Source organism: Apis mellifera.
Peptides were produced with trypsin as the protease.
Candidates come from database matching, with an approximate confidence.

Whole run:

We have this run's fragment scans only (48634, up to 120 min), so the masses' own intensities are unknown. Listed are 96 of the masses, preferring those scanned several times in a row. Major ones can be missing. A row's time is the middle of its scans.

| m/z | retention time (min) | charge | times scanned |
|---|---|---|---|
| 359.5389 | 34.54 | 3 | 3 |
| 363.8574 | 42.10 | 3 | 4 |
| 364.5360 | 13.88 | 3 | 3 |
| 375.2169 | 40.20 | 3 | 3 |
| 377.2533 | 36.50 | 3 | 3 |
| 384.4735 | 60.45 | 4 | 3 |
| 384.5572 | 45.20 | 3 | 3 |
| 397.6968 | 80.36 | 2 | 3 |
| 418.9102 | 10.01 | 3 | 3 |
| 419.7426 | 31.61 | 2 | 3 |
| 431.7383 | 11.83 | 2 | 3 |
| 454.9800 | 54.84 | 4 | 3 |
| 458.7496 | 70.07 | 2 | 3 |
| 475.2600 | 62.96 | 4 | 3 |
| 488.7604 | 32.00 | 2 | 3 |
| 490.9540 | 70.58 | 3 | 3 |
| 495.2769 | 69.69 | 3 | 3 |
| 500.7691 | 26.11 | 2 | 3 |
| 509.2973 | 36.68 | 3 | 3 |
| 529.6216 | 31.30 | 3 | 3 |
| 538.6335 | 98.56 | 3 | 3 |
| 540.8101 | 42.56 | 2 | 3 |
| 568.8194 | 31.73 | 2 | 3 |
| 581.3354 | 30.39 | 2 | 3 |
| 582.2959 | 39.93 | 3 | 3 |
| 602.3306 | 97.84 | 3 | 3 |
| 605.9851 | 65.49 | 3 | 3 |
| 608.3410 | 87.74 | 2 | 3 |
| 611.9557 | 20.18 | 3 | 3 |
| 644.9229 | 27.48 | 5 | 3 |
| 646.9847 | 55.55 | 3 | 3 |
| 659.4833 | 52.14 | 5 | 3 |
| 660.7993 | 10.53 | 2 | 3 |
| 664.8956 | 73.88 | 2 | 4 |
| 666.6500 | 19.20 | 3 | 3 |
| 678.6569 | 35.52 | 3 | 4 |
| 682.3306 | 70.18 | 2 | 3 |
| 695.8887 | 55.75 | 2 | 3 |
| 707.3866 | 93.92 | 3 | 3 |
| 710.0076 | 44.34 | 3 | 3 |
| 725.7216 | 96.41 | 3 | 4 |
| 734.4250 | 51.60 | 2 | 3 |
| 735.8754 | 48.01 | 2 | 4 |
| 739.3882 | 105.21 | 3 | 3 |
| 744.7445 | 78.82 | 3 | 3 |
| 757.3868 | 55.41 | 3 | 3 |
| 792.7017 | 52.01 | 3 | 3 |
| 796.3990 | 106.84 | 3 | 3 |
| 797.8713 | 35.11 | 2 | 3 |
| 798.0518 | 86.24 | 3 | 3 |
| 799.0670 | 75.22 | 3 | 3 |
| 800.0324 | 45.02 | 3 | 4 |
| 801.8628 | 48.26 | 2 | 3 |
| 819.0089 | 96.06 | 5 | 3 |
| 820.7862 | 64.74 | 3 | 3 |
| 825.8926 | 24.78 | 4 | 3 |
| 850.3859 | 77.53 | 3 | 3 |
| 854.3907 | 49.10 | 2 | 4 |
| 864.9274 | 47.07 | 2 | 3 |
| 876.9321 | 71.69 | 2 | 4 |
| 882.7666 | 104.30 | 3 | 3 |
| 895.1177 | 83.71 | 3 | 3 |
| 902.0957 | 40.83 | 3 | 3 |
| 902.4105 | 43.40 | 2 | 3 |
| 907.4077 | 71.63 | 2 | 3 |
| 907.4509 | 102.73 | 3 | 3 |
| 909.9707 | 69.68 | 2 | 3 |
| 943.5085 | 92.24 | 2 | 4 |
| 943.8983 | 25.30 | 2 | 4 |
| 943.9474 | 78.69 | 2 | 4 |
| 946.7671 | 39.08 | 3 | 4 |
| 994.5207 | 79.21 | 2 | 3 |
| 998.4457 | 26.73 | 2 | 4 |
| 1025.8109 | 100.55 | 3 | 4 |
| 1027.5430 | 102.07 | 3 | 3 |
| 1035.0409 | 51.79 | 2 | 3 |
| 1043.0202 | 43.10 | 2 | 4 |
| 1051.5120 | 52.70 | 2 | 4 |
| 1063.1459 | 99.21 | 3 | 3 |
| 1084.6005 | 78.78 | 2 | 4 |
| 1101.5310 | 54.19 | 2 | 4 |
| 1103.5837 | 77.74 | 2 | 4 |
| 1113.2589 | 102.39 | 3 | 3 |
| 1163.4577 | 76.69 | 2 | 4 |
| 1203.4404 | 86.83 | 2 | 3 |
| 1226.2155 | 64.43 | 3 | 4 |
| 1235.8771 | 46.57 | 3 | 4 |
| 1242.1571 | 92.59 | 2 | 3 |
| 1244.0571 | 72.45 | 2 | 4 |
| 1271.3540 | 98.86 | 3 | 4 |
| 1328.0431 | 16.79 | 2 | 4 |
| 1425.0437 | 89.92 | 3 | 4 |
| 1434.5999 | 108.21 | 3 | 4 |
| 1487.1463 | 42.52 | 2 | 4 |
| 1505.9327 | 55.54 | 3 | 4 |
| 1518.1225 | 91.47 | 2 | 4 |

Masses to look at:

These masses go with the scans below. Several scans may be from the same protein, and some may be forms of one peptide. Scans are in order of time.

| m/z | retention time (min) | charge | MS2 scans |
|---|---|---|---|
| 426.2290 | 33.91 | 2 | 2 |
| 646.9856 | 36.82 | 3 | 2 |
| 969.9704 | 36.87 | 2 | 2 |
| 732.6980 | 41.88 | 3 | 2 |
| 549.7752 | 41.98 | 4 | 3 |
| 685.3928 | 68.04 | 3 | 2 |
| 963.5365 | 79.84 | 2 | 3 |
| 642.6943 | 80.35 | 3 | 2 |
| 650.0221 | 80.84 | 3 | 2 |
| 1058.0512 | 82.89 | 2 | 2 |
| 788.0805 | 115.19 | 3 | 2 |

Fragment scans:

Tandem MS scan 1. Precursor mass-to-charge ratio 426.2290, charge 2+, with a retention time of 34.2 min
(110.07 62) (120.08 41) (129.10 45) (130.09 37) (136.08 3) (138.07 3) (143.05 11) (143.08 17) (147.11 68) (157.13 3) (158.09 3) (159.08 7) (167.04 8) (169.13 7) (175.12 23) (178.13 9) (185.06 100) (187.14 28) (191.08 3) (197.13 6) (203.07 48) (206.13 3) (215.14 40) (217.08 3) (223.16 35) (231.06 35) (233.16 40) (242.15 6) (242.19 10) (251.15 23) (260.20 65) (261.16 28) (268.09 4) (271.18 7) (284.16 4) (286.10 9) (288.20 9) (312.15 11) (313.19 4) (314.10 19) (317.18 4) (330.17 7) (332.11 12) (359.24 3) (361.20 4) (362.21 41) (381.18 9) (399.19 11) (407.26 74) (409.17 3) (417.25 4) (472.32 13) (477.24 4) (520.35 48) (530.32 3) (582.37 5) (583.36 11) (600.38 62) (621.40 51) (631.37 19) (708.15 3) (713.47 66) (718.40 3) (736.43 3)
Marked peaks:
  147.11 y(1) +K
  260.20 y(2) +L
  407.26 y(3) +F
  520.35 y(4) +L
  621.40 y(5) +T
  736.43 y(6) +D
  231.06 b(2) +DD
  332.11 b(3) +T
  129.10 y(1)-H2O
  130.09 y(1)-NH3
  242.19 y(2)-H2O
  314.10 b(3)-H2O
  203.07 a(2)
  312.15 int DTL-H2O
  330.17 int DTL
  362.21 int TLF
  477.24 int DTLF
  120.08 Imm-F
Best match: DDTLFLK (prob. 99%)
Source protein: Heat shock protein 60A (409384, A0A7M7R753)

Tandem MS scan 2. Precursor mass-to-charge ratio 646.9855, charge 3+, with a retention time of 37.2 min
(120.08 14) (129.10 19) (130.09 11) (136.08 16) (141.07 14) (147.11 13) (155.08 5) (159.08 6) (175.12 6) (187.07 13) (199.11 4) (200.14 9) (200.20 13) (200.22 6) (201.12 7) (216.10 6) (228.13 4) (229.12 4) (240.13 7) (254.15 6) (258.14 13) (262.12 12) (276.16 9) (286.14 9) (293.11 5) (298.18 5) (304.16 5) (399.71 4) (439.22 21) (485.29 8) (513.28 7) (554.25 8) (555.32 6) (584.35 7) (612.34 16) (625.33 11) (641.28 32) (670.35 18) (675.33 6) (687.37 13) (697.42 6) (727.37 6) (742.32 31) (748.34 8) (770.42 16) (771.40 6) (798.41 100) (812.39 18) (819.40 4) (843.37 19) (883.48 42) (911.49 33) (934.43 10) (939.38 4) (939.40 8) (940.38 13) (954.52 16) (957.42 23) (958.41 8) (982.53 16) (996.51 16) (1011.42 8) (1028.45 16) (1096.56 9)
Marked peaks:
  147.11 y(1) +K
  276.16 y(2) +E
  439.22 y(3) +Y
  554.25 y(4) +D
  641.28 y(5) +S
  742.32 y(6) +T
  843.37 y(7) +T
  957.42 y(8) +N
  1028.45 y(9) +A
  187.07 b(2) +AD
  286.14 b(3) +V
  555.32 b(5) +IR
  670.35 b(6) +D
  798.41 b(7) +Q
  399.71 b(7)²⁺
  911.49 b(8) +I
  982.53 b(9) +A
  1096.56 b(10) +N
  129.10 y(1)-H2O
  130.09 y(1)-NH3
  939.40 y(8)-H2O
  940.38 y(8)-NH3
  1011.42 y(9)-NH3
  159.08 a(2)
  258.14 a(3)
  770.42 a(7)
  216.10 int NT
  293.11 int YE
  513.28 int IRDQ
  136.08 Imm-Y
Best match: ADVIRDQIANTTSDYEK (prob. 99%)
Source protein: Heat shock protein 60A (409384, A0A7M7R753)

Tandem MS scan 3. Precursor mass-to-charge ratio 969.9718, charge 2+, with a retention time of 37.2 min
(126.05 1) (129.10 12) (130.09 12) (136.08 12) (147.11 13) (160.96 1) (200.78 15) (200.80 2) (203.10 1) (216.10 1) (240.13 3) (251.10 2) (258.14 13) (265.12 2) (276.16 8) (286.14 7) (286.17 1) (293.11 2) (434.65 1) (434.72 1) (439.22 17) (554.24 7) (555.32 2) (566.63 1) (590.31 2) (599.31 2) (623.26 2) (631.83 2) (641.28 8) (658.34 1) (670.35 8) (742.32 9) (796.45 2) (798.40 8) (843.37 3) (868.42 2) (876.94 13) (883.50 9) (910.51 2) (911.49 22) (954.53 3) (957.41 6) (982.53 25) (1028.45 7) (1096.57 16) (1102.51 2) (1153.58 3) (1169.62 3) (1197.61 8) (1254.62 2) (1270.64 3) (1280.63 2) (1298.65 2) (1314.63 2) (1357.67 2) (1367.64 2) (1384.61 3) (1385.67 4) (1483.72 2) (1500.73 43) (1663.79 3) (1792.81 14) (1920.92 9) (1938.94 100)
The same neutral mass as scan 2, at another charge and at about the same time. Recurring here: that scan's y(2), y(3), y(4), y(5), y(6), y(7), y(8) and y(9).
Marked peaks:
  147.11 y(1) +K
  276.16 y(2) +E
  439.22 y(3) +Y
  554.24 y(4) +D
  641.28 y(5) +S
  742.32 y(6) +T
  843.37 y(7) +T
  957.41 y(8) +N
  1028.45 y(9) +A
  1384.61 y(12) +DQI
  876.94 y(15)²⁺ +VIR
  286.14 b(3) +ADV
  555.32 b(5) +IR
  670.35 b(6) +D
  798.40 b(7) +Q
  911.49 b(8) +I
  982.53 b(9) +A
  1096.57 b(10) +N
  1197.61 b(11) +T
  599.31 b(11)²⁺
  1298.65 b(12) +T
  1500.73 b(14) +SD
  1663.79 b(15) +Y
  1792.81 b(16) +E
  129.10 y(1)-H2O
  130.09 y(1)-NH3
  623.26 y(5)-H2O
  868.42 y(15)-NH3²⁺
  590.31 b(11)-H2O²⁺
  1483.72 b(14)-NH3
  258.14 a(3)
  1169.62 a(11)
  1938.94 precursor
  203.10 int TT
  216.10 int NT
  265.12 int YE-CO
  293.11 int YE
  136.08 Imm-Y
Best match: ADVIRDQIANTTSDYEK (prob. 99%)
Source protein: Heat shock protein 60A (409384, A0A7M7R753)

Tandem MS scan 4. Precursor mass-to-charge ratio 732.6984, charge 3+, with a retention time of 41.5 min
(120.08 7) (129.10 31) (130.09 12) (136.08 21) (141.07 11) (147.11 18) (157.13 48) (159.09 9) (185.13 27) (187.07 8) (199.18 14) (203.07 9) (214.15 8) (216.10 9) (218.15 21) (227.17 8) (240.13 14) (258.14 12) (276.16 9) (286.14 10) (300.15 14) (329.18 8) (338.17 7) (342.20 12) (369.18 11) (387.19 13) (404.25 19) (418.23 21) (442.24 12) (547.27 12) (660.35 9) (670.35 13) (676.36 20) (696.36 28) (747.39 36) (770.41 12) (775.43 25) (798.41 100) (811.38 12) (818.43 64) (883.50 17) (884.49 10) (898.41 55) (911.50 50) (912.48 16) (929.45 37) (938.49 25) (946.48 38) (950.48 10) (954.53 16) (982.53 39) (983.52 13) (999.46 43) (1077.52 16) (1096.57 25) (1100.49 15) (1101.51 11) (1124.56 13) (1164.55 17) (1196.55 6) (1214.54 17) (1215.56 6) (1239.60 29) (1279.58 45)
Compared with scan 2, this peptide measures about 257.14 Da heavier. The peaks in common include that scan's b(3), b(6), b(7), b(8), b(9), b(10), y(1) and y(2). Moved by the same mass: that scan's y(3) to 696.36 (y(5) here), y(4) to 811.38 (y(6) here), y(5) to 898.41 (y(7) here), y(6) to 999.46 (y(8) here), y(8) to 1214.54 (y(10) here).
Marked peaks:
  147.11 y(1) +K
  276.16 y(2) +E
  404.25 y(3) +K
  696.36 y(5) +YE
  811.38 y(6) +D
  898.41 y(7) +S
  999.46 y(8) +T
  1214.54 y(10) +NT
  187.07 b(2) +AD
  286.14 b(3) +V
  670.35 b(6) +IRD
  798.41 b(7) +Q
  911.50 b(8) +I
  982.53 b(9) +A
  1096.57 b(10) +N
  129.10 y(1)-H2O
  130.09 y(1)-NH3
  1196.55 y(10)-H2O
  258.14 a(3)
  770.41 a(7)
  883.50 a(8)
  954.53 a(9)
  136.08 Imm-Y
Best match: ADVIRDQIANTTSDYEKEK (prob. 99%)
Source protein: Heat shock protein 60A (409384, A0A7M7R753)
Likely also present: ALDSMQASLEAEAK, charge 2, m/z 732.36; its peaks: b(2) 185.13, y(2) 218.15, b(3) 300.15, b(4) 387.19, y(4) 418.23, y(5) 547.27, y(6) 660.35, y(7) 747.39, y(8) 818.43, y(9) 946.48, y(10) 1077.52, y(11) 1164.55, y(12) 1279.58

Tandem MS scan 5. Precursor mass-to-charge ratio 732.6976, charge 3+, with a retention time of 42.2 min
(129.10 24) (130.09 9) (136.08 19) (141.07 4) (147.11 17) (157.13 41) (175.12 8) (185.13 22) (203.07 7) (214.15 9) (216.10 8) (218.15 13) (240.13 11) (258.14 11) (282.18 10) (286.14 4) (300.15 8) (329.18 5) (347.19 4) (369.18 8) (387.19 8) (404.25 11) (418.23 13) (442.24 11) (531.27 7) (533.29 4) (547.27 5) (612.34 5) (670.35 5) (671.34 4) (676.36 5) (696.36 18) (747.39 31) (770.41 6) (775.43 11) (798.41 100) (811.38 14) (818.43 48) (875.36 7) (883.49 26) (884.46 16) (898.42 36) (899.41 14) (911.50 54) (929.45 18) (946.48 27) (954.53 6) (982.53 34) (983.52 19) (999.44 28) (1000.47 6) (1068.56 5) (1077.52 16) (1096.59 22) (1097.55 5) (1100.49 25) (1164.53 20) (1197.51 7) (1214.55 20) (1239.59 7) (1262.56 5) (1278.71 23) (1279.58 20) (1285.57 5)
The same precursor as scan 4. The peaks in common include that scan's b(10), y(1), y(3), y(5), y(6), y(7), y(8) and y(10).
Marked peaks:
  147.11 y(1) +K
  404.25 y(3) +KE
  533.29 y(4) +E
  696.36 y(5) +Y
  811.38 y(6) +D
  898.42 y(7) +S
  999.44 y(8) +T
  1100.49 y(9) +T
  1214.55 y(10) +N
  1285.57 y(11) +A
  286.14 b(3) +ADV
  670.35 b(6) +IRD
  798.41 b(7) +Q
  911.50 b(8) +I
  982.53 b(9) +A
  1096.59 b(10) +N
  129.10 y(1)-H2O
  130.09 y(1)-NH3
  1197.51 y(10)-NH3
  258.14 a(3)
  770.41 a(7)
  883.49 a(8)
  954.53 a(9)
  157.13 int IA-CO
  185.13 int IA
  203.07 int SD
  216.10 int NT
  369.18 int EKE-H2O
  387.19 int EKE
  136.08 Imm-Y
Best match: ADVIRDQIANTTSDYEKEK (prob. 99%)
Source protein: Heat shock protein 60A (409384, A0A7M7R753)

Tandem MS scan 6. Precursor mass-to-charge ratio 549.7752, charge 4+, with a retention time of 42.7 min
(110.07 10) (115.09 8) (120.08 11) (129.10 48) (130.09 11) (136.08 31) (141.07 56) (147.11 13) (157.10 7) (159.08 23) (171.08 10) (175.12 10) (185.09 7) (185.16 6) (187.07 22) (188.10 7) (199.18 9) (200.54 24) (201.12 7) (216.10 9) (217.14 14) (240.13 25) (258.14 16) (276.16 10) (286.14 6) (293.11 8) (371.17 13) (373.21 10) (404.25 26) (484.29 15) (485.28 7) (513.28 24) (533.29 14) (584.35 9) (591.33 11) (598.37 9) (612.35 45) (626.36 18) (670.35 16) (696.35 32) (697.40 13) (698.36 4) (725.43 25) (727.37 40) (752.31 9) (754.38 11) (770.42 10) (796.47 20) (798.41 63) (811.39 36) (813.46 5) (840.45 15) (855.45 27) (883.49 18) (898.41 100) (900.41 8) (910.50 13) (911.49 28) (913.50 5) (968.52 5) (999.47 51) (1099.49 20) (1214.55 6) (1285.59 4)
The same neutral mass as scan 5, at another charge and at about the same time. Shared peaks include scan 5's y(1), y(3), y(4), y(5), y(7), y(8), y(10) and y(11).
Marked peaks:
  147.11 y(1) +K
  276.16 y(2) +E
  404.25 y(3) +K
  533.29 y(4) +E
  696.35 y(5) +Y
  898.41 y(7) +SD
  999.47 y(8) +T
  1214.55 y(10) +NT
  1285.59 y(11) +A
  187.07 b(2) +AD
  286.14 b(3) +V
  670.35 b(6) +IRD
  798.41 b(7) +Q
  911.49 b(8) +I
  129.10 y(1)-H2O
  130.09 y(1)-NH3
  159.08 a(2)
  258.14 a(3)
  770.42 a(7)
  188.10 int NT-CO
  216.10 int NT
  293.11 int YE
  484.29 int DVIR
  513.28 int IRDQ
  136.08 Imm-Y
Best match: ADVIRDQIANTTSDYEKEK (prob. 99%)
Source protein: Heat shock protein 60A (409384, A0A7M7R753)

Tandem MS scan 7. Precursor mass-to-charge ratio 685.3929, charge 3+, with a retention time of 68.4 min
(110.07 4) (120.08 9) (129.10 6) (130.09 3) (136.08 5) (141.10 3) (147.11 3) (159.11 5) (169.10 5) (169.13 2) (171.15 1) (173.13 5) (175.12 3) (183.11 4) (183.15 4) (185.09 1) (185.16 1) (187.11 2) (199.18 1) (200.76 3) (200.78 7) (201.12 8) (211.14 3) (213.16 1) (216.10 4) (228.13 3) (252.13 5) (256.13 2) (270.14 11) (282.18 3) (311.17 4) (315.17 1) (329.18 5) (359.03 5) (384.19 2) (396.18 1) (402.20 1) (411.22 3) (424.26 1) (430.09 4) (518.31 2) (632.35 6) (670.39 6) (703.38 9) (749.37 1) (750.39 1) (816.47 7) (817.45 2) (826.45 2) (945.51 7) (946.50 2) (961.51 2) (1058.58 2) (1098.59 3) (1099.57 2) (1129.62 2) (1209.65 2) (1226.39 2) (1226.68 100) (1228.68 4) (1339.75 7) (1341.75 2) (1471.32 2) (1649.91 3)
Marked peaks:
  147.11 y(1) +K
  518.31 y(4) +SQR
  632.35 y(5) +N
  703.38 y(6) +A
  816.47 y(7) +L
  945.51 y(8) +E
  1058.58 y(9) +L
  1129.62 y(10) +A
  1226.68 y(11) +P
  1339.75 y(12) +I
  670.39 y(12)²⁺
  201.12 b(2) +IS
  129.10 y(1)-H2O
  130.09 y(1)-NH3
  1209.65 y(11)-NH3
  1649.91 y(15)-H2O
  183.11 b(2)-H2O
  270.14 b(3)-H2O
  173.13 a(2)
  141.10 int PA-CO
  159.11 int SV-CO
  169.10 int PA
  183.15 int IP-CO
  187.11 int SV
  211.14 int IP
  216.10 int QS
  228.13 int VQ
  282.18 int IPA
  311.17 int QSI-H2O
  315.17 int SVQ
  329.18 int QSI
  402.20 int SSVQ
  411.22 int PALE
Best match: ISSVQSIIPALELANSQRK (prob. 99%)
Source protein: Heat shock protein 60A (409384, A0A7M7R753)

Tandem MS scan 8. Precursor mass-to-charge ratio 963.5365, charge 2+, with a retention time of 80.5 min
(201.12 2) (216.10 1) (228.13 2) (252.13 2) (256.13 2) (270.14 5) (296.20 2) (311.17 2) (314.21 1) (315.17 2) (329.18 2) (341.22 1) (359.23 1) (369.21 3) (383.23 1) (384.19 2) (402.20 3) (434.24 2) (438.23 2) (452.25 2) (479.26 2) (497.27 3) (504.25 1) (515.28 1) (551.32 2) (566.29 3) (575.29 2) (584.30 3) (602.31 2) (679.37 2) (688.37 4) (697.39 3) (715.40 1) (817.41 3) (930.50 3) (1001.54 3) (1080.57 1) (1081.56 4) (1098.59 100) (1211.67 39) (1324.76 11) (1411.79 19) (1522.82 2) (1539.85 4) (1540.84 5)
Relative to scan 7, the neutral mass is about 128.10 Da lighter. Recurring here: scan 7's b(2). Shifted by that mass: scan 7's y(5) to 504.25 (y(4) here), y(6) to 575.29 (y(5) here), y(7) to 688.37 (y(6) here), y(8) to 817.41 (y(7) here), y(9) to 930.50 (y(8) here).
Marked peaks:
  504.25 y(4)
  575.29 y(5) +A
  688.37 y(6) +L
  817.41 y(7) +E
  930.50 y(8) +L
  1001.54 y(9) +A
  1098.59 y(10) +P
  1211.67 y(11) +I
  1324.76 y(12) +I
  1411.79 y(13) +S
  1539.85 y(14) +Q
  201.12 b(2) +IS
  515.28 b(5) +SVQ
  602.31 b(6) +S
  715.40 b(7) +I
  1080.57 y(10)-H2O
  1081.56 y(10)-NH3
  1522.82 y(14)-NH3
  270.14 b(3)-H2O
  369.21 b(4)-H2O
  497.27 b(5)-H2O
  584.30 b(6)-H2O
  697.39 b(7)-H2O
  216.10 int QS
  228.13 int VQ
  296.20 int SII-H2O
  311.17 int QSI-H2O
  314.21 int SII
  315.17 int SVQ
  329.18 int QSI
  402.20 int SSVQ
  1540.84 y(14) 13C
Best match: ISSVQSIIPALELANSQR (prob. 99%)
Source protein: Heat shock protein 60A (409384, A0A7M7R753)

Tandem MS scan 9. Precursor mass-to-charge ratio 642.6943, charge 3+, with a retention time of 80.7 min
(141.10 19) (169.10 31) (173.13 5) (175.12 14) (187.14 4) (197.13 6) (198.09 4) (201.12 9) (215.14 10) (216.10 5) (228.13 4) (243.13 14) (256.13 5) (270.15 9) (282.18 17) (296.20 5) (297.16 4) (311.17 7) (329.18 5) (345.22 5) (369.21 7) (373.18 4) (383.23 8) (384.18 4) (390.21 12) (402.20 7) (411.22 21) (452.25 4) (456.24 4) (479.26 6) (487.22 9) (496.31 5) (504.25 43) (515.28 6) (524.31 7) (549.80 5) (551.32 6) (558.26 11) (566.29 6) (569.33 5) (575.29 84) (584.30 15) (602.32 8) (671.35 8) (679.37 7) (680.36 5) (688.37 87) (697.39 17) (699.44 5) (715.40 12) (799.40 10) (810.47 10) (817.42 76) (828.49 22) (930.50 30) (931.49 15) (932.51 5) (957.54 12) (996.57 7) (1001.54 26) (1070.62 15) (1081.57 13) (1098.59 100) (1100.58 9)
The same neutral mass as scan 8, in a different charge state and at about the same time. Shared peaks include that scan's b(7), y(4), y(5), y(6), y(7), y(8), y(9) and y(10).
Marked peaks:
  175.12 y(1) +R
  390.21 y(3) +SQ
  504.25 y(4) +N
  575.29 y(5) +A
  688.37 y(6) +L
  817.42 y(7) +E
  930.50 y(8) +L
  1001.54 y(9) +A
  1098.59 y(10) +P
  549.80 y(10)²⁺
  201.12 b(2) +IS
  515.28 b(5) +SVQ
  602.32 b(6) +S
  715.40 b(7) +I
  828.49 b(8) +I
  996.57 b(10) +PA
  373.18 y(3)-NH3
  487.22 y(4)-NH3
  558.26 y(5)-NH3
  671.35 y(6)-NH3
  799.40 y(7)-H2O
  1081.57 y(10)-NH3
  270.15 b(3)-H2O
  369.21 b(4)-H2O
  584.30 b(6)-H2O
  697.39 b(7)-H2O
  810.47 b(8)-H2O
  173.13 a(2)
  141.10 int PA-CO
  169.10 int PA
  198.09 int QS-H2O
  215.14 int LE-CO
  216.10 int QS
  228.13 int VQ
  243.13 int LE
  282.18 int IPA
  311.17 int QSI-H2O
  329.18 int QSI
  402.20 int SSVQ
  411.22 int PALE
  524.31 int PALEL
Best match: ISSVQSIIPALELANSQR (prob. 99%)
Source protein: Heat shock protein 60A (409384, A0A7M7R753)

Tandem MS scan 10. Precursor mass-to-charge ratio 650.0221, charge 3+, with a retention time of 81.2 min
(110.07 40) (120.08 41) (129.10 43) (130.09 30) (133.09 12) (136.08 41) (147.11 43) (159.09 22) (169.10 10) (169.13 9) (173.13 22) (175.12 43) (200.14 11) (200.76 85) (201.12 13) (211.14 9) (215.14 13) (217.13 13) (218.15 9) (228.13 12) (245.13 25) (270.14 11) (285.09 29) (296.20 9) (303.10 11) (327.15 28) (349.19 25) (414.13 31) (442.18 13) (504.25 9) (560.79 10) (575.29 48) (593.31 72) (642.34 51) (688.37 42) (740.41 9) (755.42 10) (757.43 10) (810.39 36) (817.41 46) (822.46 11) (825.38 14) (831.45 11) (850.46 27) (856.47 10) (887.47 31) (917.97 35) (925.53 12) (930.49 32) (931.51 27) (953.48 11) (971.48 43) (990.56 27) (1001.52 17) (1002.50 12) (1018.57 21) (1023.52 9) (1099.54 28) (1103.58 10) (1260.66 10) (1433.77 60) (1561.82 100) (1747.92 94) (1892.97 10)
Marked peaks: -
Best match: no peptide assigned

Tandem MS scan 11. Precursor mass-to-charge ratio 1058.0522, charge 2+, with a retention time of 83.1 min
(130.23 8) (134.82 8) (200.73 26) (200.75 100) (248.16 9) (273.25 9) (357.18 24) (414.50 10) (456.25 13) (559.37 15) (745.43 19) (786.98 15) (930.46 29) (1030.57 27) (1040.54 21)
Marked peaks:
  248.16 y(2) +TK
  559.37 y(5) +VVI
  1030.57 y(10)
  357.18 b(3) +LEN
  456.25 b(4) +V
Best match: LENVQLC(+57.02)DLGEVGEVVITK (prob. 90%)
Source protein: Heat shock protein 60A (409384, A0A7M7R753)

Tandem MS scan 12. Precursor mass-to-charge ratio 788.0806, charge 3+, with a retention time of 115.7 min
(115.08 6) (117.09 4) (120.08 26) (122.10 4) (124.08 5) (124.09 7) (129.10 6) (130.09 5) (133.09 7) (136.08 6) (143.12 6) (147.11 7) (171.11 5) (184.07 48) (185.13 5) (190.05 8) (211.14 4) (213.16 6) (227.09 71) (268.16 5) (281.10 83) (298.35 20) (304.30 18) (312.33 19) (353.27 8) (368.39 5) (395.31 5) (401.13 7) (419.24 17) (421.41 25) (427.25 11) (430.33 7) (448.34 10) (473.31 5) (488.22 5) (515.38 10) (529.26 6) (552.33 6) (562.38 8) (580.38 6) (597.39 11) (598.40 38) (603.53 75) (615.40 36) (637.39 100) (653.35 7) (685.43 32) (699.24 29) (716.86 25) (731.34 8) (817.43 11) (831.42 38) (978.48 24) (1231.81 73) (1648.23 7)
Marked peaks:
  147.11 y(1) +K
  473.31 y(4) +NLV
  831.42 y(8)
  978.48 y(9) +F
  529.26 b(5)
  731.34 b(7) +MA
  129.10 y(1)-H2O
  130.09 y(1)-NH3
  268.16 b(3)-H2O
  120.08 Imm-F
Best match: ATLQDMAILTGGIVFGDDANLVK (prob. 90%)
Source protein: Heat shock protein 60A (409384, A0A7M7R753)

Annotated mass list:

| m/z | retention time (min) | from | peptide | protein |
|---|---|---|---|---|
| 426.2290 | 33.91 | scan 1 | DDTLFLK | Heat shock protein 60A (A0A7M7R753) |
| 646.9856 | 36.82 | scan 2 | ADVIRDQIANTTSDYEK | Heat shock protein 60A (A0A7M7R753) |
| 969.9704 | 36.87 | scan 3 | ADVIRDQIANTTSDYEK | Heat shock protein 60A (A0A7M7R753) |
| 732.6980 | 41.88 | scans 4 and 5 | ADVIRDQIANTTSDYEKEK | Heat shock protein 60A (A0A7M7R753) |
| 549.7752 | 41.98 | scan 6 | ADVIRDQIANTTSDYEKEK | Heat shock protein 60A (A0A7M7R753) |
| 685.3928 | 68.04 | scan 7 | ISSVQSIIPALELANSQRK | Heat shock protein 60A (A0A7M7R753) |
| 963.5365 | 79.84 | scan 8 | ISSVQSIIPALELANSQR | Heat shock protein 60A (A0A7M7R753) |
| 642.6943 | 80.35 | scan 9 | ISSVQSIIPALELANSQR | Heat shock protein 60A (A0A7M7R753) |
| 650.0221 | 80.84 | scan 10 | unlabelled | - |
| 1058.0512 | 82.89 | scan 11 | LENVQLC(+57.02)DLGEVGEVVITK | Heat shock protein 60A (A0A7M7R753) |
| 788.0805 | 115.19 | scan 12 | ATLQDMAILTGGIVFGDDANLVK | Heat shock protein 60A (A0A7M7R753) |

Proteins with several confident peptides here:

- Scans 1, 2, 3, 4, 5, 6, 7, 8, 9, 11 and 12: 7 peptides of Heat shock protein 60A (409384, A0A7M7R753). These scans cover residues 246-264, 306-354 and 366-384 of its 570 residues.